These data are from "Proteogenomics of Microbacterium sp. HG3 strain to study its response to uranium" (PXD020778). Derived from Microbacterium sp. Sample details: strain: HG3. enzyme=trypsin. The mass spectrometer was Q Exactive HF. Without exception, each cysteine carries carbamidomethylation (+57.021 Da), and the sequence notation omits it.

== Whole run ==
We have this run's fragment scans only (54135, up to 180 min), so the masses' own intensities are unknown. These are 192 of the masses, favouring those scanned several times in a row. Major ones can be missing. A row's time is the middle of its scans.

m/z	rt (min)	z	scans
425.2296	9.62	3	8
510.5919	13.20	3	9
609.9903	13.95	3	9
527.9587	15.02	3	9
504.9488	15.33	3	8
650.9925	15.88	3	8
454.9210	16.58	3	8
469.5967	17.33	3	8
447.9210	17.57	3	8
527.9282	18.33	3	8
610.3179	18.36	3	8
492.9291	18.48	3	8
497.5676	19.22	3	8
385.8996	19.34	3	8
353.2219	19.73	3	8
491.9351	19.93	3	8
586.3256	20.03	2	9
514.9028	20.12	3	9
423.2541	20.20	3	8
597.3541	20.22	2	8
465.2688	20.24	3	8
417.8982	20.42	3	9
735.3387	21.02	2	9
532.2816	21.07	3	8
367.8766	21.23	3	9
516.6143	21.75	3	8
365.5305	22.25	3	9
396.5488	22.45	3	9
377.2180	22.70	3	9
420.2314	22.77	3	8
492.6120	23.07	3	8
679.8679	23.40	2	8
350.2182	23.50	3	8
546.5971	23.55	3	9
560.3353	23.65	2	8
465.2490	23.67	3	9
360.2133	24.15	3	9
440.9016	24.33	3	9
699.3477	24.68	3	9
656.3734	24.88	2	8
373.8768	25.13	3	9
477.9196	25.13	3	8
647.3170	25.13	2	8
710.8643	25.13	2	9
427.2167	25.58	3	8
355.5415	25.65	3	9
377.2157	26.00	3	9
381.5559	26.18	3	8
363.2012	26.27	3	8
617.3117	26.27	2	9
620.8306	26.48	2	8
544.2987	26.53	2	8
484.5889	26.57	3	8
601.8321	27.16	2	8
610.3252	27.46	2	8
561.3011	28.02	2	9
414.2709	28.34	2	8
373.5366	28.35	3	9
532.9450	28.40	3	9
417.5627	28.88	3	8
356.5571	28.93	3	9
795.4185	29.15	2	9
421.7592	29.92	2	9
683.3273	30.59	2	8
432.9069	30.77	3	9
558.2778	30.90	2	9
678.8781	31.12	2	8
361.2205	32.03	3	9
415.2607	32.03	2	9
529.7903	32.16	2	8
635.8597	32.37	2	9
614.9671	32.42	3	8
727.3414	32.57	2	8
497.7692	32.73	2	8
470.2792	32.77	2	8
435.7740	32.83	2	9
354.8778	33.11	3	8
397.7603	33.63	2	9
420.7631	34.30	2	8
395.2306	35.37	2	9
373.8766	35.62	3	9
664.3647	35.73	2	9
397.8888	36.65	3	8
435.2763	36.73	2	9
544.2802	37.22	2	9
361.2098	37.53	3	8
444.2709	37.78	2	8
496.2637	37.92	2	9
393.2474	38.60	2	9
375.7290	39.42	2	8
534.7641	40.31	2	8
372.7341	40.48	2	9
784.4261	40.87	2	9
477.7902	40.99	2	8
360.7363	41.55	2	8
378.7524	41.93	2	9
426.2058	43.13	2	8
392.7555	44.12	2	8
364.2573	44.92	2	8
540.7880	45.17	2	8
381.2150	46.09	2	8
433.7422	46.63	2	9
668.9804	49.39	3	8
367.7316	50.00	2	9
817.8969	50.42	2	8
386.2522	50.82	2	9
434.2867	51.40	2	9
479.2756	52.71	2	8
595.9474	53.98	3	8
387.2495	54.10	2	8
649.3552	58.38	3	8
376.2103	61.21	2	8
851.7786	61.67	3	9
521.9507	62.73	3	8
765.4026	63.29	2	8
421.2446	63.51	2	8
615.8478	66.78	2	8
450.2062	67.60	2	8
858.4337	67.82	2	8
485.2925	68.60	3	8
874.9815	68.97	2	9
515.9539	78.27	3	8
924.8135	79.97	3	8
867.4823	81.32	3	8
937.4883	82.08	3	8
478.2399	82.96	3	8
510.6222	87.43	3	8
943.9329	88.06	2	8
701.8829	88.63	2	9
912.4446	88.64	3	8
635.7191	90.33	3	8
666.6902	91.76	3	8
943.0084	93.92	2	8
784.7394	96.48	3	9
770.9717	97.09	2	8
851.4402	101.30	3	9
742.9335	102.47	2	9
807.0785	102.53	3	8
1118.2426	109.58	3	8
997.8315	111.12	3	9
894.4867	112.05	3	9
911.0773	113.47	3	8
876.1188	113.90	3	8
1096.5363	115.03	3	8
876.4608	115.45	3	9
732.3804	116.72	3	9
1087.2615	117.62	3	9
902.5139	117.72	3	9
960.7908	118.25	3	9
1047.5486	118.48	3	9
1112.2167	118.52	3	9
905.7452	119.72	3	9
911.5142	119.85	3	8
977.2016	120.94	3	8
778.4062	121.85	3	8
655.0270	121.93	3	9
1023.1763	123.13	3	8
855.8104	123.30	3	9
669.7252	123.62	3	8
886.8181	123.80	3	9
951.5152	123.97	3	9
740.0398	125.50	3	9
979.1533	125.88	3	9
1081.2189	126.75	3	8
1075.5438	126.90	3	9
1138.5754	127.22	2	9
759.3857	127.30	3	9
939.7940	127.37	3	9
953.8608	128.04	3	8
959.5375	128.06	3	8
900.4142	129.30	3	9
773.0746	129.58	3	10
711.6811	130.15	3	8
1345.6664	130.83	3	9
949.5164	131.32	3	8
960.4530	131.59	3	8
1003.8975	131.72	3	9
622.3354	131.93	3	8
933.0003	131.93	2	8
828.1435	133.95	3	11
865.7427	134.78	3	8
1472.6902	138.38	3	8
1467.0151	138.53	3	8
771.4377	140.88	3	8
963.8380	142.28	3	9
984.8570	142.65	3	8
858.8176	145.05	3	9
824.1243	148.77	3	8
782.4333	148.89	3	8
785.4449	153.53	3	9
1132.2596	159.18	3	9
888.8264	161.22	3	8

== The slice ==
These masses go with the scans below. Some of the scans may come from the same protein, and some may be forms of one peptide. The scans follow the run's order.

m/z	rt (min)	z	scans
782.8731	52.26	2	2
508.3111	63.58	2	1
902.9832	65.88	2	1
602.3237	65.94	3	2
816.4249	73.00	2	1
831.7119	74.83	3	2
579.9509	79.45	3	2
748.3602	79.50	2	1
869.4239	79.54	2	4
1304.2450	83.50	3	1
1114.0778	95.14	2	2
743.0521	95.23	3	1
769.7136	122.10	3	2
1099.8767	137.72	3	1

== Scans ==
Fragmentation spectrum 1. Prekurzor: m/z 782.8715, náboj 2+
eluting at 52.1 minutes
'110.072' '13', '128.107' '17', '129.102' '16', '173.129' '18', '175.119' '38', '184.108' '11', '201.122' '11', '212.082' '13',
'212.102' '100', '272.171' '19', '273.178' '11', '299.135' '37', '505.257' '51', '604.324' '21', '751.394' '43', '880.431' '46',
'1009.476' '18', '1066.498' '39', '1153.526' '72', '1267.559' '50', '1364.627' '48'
Assignments: [(173.129, "a2"), (175.119, "y1"), (184.108, "internal PN-CO"), (201.122, "b2"), (212.102, "internal PN"), (299.135, "internal PNS"), (505.257, "y4"), (604.324, "y5"), (751.394, "y6"), (880.431, "y7"), (1009.476, "y8"), (1066.498, "y9"), (1153.526, "y10"), (1267.559, "y11"), (1364.627, "y12")]
Peptide call: VTPNSGEEFVAQMR
Match probability: 99%

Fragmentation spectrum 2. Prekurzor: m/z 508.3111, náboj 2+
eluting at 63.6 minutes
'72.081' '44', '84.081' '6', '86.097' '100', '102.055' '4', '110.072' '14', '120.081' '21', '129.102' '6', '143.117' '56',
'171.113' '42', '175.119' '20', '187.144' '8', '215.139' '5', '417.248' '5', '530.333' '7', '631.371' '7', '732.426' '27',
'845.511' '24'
Assignments: [(72.081, "imm. V"), (86.097, "imm. L/I"), (102.055, "imm. E"), (143.117, "a2"), (171.113, "b2"), (175.119, "y1"), (187.144, "internal LT-CO"), (215.139, "internal LT"), (417.248, "y3"), (530.333, "y4"), (732.426, "y6"), (845.511, "y7")]
Peptide call: AVLTTLLER
Match probability: 99%

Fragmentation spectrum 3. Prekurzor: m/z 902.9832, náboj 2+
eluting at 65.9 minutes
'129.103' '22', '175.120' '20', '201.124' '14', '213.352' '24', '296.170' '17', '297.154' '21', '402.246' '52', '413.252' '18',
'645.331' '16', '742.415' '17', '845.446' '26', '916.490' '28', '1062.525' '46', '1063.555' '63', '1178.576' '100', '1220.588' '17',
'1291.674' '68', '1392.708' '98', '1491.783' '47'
Assignments: [(175.120, "y1"), (201.124, "internal VT"), (296.170, "b3-H2O"), (297.154, "b3-NH3"), (402.246, "y3"), (413.252, "b4"), (645.331, "y5"), (742.415, "b7"), (845.446, "y7"), (916.490, "y8"), (1063.555, "y9"), (1178.576, "y10"), (1291.674, "y11"), (1392.708, "y12"), (1491.783, "y13")]
Peptide call: KGQVTIDFASIQDLNR
Match probability: 99%
Source protein: ParB/RepB/Spo0J family partition protein (PWF71_17575, A0AAJ5VB99, Microbacterium maritypicum)

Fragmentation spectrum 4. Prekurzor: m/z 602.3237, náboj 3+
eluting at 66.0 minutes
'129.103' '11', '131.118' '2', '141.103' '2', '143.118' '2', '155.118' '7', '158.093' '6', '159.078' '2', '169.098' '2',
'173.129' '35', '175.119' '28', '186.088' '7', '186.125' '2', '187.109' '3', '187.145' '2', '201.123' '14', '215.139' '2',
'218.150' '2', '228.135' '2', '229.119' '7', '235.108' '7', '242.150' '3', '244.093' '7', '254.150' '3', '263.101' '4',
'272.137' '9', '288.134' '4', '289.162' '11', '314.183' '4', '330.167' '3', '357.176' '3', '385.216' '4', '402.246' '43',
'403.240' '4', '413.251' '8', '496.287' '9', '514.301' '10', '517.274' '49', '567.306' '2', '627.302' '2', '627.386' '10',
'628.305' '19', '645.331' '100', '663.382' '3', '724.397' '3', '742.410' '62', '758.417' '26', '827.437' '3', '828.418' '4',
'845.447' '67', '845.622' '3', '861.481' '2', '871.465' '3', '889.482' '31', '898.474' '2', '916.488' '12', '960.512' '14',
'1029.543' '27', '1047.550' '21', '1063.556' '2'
The same neutral mass as scan 3, in a different charge state and at about the same time. Recurring here: scan 3's b4, b7, y1, y3, y5, y7, y8 and y9.
Assignments: [(158.093, "y1-NH3"), (159.078, "internal AS"), (169.098, "b2-NH3"), (173.129, "internal VT-CO"), (175.119, "y1"), (186.088, "internal GQ"), (186.125, "b2"), (187.145, "internal TI-CO"), (201.123, "internal VT"), (215.139, "internal TI"), (228.135, "internal QV"), (229.119, "internal ID"), (235.108, "internal DF-CO"), (242.150, "internal IQ"), (244.093, "internal QD"), (263.101, "internal DF"), (272.137, "y2-NH3"), (289.162, "y2"), (314.183, "b3"), (330.167, "internal TID"), (357.176, "internal IQD"), (385.216, "y3-NH3"), (402.246, "y3"), (413.251, "b4"), (496.287, "b5-H2O"), (514.301, "b5"), (517.274, "y4"), (627.386, "b6"), (628.305, "y5-NH3"), (645.331, "y5"), (724.397, "b7-H2O"), (742.410, "b7"), (758.417, "y6"), (827.437, "y7-H2O"), (828.418, "y7-NH3"), (845.447, "y7"), (861.481, "a8"), (871.465, "b8-H2O"), (889.482, "b8"), (898.474, "y8-H2O"), (916.488, "y8"), (960.512, "b9"), (1029.543, "b10-H2O"), (1047.550, "b10"), (1063.556, "y9")]
Peptide call: KGQVTIDFASIQDLNR
Match probability: 99%
Source protein: ParB/RepB/Spo0J family partition protein (PWF71_17575, A0AAJ5VB99, Microbacterium maritypicum)

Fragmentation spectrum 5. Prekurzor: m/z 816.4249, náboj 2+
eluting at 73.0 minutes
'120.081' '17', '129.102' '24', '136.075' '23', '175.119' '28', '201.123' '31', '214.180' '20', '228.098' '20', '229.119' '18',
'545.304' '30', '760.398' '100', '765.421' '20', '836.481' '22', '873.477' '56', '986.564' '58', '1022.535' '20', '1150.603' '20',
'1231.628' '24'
Assignments: [(175.119, "y1"), (201.123, "a2"), (229.119, "b2"), (545.304, "y5"), (760.398, "y7"), (873.477, "y8"), (986.564, "y9"), (1231.628, "y11")]
Peptide call: DITANMLISQPSVSR
Match probability: 99%

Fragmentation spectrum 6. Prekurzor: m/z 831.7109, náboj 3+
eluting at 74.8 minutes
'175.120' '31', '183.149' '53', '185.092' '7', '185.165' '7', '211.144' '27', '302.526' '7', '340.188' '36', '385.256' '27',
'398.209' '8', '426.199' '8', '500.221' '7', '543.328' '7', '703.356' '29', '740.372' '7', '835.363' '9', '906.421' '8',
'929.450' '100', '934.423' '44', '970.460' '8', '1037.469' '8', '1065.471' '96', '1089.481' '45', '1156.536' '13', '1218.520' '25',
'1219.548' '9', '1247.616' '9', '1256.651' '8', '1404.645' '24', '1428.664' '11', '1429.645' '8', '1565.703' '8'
Assignments: [(175.120, "y1"), (183.149, "internal PL-CO"), (211.144, "internal PL"), (340.188, "internal PLE"), (385.256, "y3"), (500.221, "internal PLEC"), (543.328, "y5"), (703.356, "y6"), (835.363, "b7"), (929.450, "y8"), (934.423, "b8"), (1037.469, "y17-NH3(2+)"), (1065.471, "b9"), (1089.481, "y9"), (1218.520, "y10"), (1404.645, "b12"), (1428.664, "y12")]
Peptide call: DGTEREFVMPLECPECGTPLR
Match probability: 99%

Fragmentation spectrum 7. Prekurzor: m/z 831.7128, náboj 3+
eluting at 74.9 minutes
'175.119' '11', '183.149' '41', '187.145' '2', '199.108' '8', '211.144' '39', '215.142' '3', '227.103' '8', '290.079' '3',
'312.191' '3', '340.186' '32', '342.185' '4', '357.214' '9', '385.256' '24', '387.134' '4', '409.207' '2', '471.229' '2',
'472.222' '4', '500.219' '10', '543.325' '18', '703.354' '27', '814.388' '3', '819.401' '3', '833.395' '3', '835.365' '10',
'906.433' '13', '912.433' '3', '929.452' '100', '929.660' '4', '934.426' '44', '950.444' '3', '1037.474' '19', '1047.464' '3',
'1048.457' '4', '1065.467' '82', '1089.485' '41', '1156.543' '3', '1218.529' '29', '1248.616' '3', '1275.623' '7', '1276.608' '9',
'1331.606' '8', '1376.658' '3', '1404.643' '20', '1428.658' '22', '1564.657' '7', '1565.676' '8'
The same precursor as scan 6 and at about the same time. Recurring here: that scan's y1, y3, y5, y6, y8, y9, y10 and y12.
Assignments: [(175.119, "y1"), (183.149, "internal PL-CO"), (199.108, "internal TP"), (211.144, "internal PL"), (227.103, "internal PE"), (290.079, "internal EC"), (312.191, "internal TPL"), (340.186, "internal PLE"), (342.185, "internal MPL"), (385.256, "y3"), (387.134, "internal ECP"), (471.229, "internal MPLE"), (500.219, "internal PLEC"), (543.325, "y5"), (703.354, "y6"), (814.388, "y7-H2O"), (835.365, "b7"), (906.433, "a8"), (912.433, "y8-NH3"), (929.452, "y8"), (934.426, "b8"), (1037.474, "y17-NH3(2+)"), (1047.464, "b9-H2O"), (1065.467, "b9"), (1089.485, "y9"), (1218.529, "y10"), (1331.606, "y11"), (1376.658, "a12"), (1404.643, "b12"), (1428.658, "y12")]
Peptide call: DGTEREFVMPLECPECGTPLR
Match probability: 99%

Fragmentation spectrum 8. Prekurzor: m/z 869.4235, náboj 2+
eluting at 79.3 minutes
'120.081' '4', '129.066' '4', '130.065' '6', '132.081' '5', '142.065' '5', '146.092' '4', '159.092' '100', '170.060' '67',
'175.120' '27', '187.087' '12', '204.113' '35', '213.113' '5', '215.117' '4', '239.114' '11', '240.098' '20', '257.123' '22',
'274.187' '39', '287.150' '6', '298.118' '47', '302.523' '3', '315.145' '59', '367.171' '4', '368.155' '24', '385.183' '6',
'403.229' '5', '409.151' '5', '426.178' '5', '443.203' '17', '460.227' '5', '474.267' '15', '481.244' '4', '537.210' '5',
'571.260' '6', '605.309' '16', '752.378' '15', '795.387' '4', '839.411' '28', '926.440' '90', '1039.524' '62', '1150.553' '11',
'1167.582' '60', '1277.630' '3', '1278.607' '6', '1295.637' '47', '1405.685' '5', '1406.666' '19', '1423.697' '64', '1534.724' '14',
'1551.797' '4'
Assignments: [(120.081, "imm. F"), (159.092, "imm. W"), (175.120, "y1"), (257.123, "internal QQ"), (274.187, "y2"), (287.150, "a2"), (298.118, "b2-NH3"), (315.145, "b2"), (385.183, "internal QQQ"), (403.229, "y3"), (426.178, "b3-NH3"), (443.203, "b3"), (474.267, "y4"), (571.260, "b4"), (605.309, "y5"), (752.378, "y6"), (839.411, "y7"), (926.440, "y8"), (1039.524, "y9"), (1150.553, "y10-NH3"), (1167.582, "y10"), (1277.630, "y11-H2O"), (1278.607, "y11-NH3"), (1295.637, "y11"), (1405.685, "y12-H2O"), (1406.666, "y12-NH3"), (1423.697, "y12"), (1534.724, "y13-NH3")]
Peptide call: WQQQQLSSFMAEVR
Match probability: 99%

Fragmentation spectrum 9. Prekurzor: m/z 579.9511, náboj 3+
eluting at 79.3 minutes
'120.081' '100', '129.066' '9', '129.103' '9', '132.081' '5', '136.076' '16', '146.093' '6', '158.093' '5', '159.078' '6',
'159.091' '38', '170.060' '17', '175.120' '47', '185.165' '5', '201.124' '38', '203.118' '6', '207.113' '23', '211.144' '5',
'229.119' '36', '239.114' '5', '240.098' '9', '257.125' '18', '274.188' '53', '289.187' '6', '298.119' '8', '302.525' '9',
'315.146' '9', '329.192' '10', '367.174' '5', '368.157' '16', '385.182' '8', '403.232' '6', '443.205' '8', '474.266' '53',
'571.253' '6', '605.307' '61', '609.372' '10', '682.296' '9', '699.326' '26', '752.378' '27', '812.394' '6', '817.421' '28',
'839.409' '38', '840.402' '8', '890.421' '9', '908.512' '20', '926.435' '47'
Same neutral mass as scan 8, at another charge and at about the same time. Shared peaks include that scan's y1, y2, y3, y4, y5, y6, y7 and y8.
Assignments: [(120.081, "imm. F"), (158.093, "y1-NH3"), (159.091, "imm. W"), (175.120, "y1"), (201.124, "internal LS"), (229.119, "internal EV"), (257.125, "internal QQ"), (274.188, "y2"), (298.119, "b2-NH3"), (315.146, "b2"), (385.182, "internal QQQ"), (403.232, "y3"), (443.205, "b3"), (474.266, "y4"), (571.253, "b4"), (605.307, "y5"), (682.296, "b5-NH3"), (699.326, "b5"), (752.378, "y6"), (812.394, "b6"), (839.409, "y7"), (926.435, "y8")]
Peptide call: WQQQQLSSFMAEVR
Match probability: 99%

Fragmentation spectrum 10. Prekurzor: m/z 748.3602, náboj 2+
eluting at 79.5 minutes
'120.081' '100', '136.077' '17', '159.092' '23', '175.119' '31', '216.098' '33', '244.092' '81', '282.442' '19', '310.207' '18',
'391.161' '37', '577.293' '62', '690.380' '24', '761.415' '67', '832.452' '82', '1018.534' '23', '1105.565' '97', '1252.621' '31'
Assignments: [(120.081, "imm. F"), (159.092, "imm. W"), (175.119, "y1"), (216.098, "a2"), (244.092, "b2"), (391.161, "b3"), (577.293, "y5"), (690.380, "y6"), (761.415, "y7"), (832.452, "y8"), (1018.534, "y9"), (1105.565, "y10"), (1252.621, "y11")]
Peptide call: NEFSWAAIAETTR
Match probability: 99%
Source protein: D-inositol 3-phosphate glycosyltransferase (glgA, A0AAD3X532, Microbacterium maritypicum)

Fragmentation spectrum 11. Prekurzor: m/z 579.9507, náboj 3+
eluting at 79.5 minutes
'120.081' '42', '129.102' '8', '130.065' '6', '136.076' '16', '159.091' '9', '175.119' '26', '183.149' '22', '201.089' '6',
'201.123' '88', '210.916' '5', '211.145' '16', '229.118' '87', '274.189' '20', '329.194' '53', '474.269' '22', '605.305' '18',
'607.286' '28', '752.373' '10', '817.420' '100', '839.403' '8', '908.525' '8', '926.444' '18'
Same precursor as scan 9 and at about the same time. Recurring here: that scan's y1, y2, y4, y5, y6, y7 and y8.
Assignments: [(120.081, "imm. F"), (159.091, "imm. W"), (175.119, "y1"), (274.189, "y2"), (474.269, "y4"), (605.305, "y5"), (752.373, "y6"), (839.403, "y7"), (926.444, "y8")]
Peptide call: WQQQQLSSFMAEVR
Match probability: 99%

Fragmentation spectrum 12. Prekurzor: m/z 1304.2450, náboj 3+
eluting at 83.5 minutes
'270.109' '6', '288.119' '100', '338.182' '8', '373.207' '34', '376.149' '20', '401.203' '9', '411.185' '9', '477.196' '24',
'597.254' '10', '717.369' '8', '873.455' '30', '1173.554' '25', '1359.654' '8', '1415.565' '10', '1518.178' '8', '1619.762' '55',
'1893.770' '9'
Assignments: [(270.109, "b3-H2O"), (288.119, "b3"), (338.182, "y2"), (373.207, "a4"), (376.149, "internal PDY"), (401.203, "b4"), (411.185, "internal PPTD"), (477.196, "internal PDYT"), (597.254, "internal PPTDAD"), (717.369, "y5"), (873.455, "y7"), (1173.554, "y10"), (1359.654, "y11"), (1619.762, "y13")]
Peptide call: TEGLPDYTPPTDADSMGGGESNVPYWGQDGVHEIYR
Match probability: 60%

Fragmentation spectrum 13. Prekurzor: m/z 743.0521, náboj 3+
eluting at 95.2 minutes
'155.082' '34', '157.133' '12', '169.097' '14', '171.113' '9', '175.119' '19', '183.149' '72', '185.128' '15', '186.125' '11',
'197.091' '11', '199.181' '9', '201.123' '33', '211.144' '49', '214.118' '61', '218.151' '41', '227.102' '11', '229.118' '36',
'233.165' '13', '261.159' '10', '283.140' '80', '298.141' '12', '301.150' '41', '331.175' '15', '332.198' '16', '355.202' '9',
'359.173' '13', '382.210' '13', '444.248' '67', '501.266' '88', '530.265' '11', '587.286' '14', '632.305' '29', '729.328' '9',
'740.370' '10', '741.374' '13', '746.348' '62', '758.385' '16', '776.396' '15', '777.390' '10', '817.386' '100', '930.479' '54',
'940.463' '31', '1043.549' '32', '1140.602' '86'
Assignments: [(155.082, "internal GP"), (157.133, "internal LA-CO"), (183.149, "internal PL-CO"), (185.128, "internal LA"), (186.125, "a2"), (197.091, "b2-NH3"), (201.123, "y2-NH3"), (211.144, "internal PL"), (214.118, "b2"), (218.151, "y2"), (227.102, "internal PE"), (229.118, "internal ID"), (233.165, "internal FI-CO"), (261.159, "internal FI"), (283.140, "b3-H2O"), (298.141, "internal PEA"), (301.150, "b3"), (359.173, "internal GPGF"), (382.210, "b4-H2O"), (444.248, "y4"), (501.266, "y5"), (632.305, "y6"), (729.328, "y7-NH3"), (740.370, "b8-H2O"), (746.348, "y7"), (758.385, "b8"), (817.386, "y8"), (930.479, "y9"), (1043.549, "y10"), (1140.602, "y11")]
Peptide call: VNSVGPGFIDTPLLANMGPEAK
Match probability: 99%

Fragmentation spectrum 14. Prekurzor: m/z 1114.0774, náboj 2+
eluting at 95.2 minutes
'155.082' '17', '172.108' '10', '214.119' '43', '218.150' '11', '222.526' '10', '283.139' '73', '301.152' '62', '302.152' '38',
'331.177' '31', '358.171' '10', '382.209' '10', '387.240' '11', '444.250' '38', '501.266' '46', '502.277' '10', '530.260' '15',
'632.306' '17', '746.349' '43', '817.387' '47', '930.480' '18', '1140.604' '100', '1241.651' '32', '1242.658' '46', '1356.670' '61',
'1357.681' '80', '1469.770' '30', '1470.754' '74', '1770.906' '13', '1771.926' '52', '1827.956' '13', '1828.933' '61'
Same neutral mass as scan 13, in a different charge state and at about the same time. Recurring here: that scan's y2, y4, y5, y6, y7, y8, y9 and y11.
Assignments: [(155.082, "internal GP"), (214.119, "b2"), (218.150, "y2"), (283.139, "b3-H2O"), (301.152, "b3"), (302.152, "internal PGF"), (358.171, "internal NSVG"), (382.209, "b4-H2O"), (444.250, "y4"), (501.266, "y5"), (530.260, "internal PGFID"), (632.306, "y6"), (746.349, "y7"), (817.387, "y8"), (930.480, "y9"), (1140.604, "y11"), (1241.651, "y12"), (1242.658, "y12 isotope"), (1356.670, "y13"), (1357.681, "y13 isotope"), (1469.770, "y14"), (1770.906, "y17"), (1827.956, "y18")]
Peptide call: VNSVGPGFIDTPLLANMGPEAK
Match probability: 99%

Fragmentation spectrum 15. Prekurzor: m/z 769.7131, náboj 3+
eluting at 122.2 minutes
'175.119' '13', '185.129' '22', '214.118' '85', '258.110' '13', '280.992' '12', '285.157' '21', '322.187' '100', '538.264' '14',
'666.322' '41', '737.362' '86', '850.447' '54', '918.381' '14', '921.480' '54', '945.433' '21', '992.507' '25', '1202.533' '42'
Assignments: [(175.119, "y1"), (185.129, "internal LA"), (214.118, "b2"), (258.110, "internal AAD"), (285.157, "b3"), (322.187, "y2"), (538.264, "y4"), (666.322, "y5"), (737.362, "y6"), (850.447, "y7"), (921.480, "y8"), (945.433, "b9"), (992.507, "y9"), (1202.533, "b12")]
Peptide call: VNAPDTEAFAADLAALAQTDFR
Match probability: 99%

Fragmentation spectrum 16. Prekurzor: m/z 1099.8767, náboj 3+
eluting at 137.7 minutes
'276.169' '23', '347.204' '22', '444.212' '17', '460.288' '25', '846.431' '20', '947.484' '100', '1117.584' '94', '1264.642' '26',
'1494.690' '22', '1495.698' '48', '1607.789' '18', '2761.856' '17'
Assignments: [(276.169, "y2"), (347.204, "y3"), (444.212, "b4"), (460.288, "y4"), (846.431, "y7"), (947.484, "y8"), (1117.584, "y10"), (1264.642, "y11")]
Peptide call: SELNPLEEASAYQQLLEDFGITQEELATR with an M+3 precursor
Match probability: 85%
Source protein: ParB/RepB/Spo0J family partition protein (PWF71_17575, A0AAJ5VB99, Microbacterium maritypicum)

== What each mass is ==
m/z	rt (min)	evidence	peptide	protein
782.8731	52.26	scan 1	VTPNSGEEFVAQMR	-
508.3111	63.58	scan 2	AVLTTLLER	-
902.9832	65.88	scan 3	KGQVTIDFASIQDLNR	ParB/RepB/Spo0J family partition protein (A0AAJ5VB99)
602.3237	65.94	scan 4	KGQVTIDFASIQDLNR	ParB/RepB/Spo0J family partition protein (A0AAJ5VB99)
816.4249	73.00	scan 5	DITANMLISQPSVSR	-
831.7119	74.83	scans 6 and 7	DGTEREFVMPLECPECGTPLR	-
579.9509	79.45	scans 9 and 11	WQQQQLSSFMAEVR	-
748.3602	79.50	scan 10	NEFSWAAIAETTR	glgA
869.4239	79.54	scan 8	WQQQQLSSFMAEVR	-
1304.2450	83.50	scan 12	TEGLPDYTPPTDADSMGGGESNVPYWGQDGVHEIYR (uncertain)	-
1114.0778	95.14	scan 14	VNSVGPGFIDTPLLANMGPEAK	-
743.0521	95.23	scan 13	VNSVGPGFIDTPLLANMGPEAK	-
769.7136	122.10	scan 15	VNAPDTEAFAADLAALAQTDFR	-
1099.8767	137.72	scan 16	SELNPLEEASAYQQLLEDFGITQEELATR with an M+3 precursor	ParB/RepB/Spo0J family partition protein (A0AAJ5VB99)

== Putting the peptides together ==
- Scans 3, 4 and 16: 2 peptides of ParB/RepB/Spo0J family partition protein (PWF71_17575, A0AAJ5VB99, Microbacterium maritypicum). These scans cover residues 154-182 and 294-309 of its 323 residues.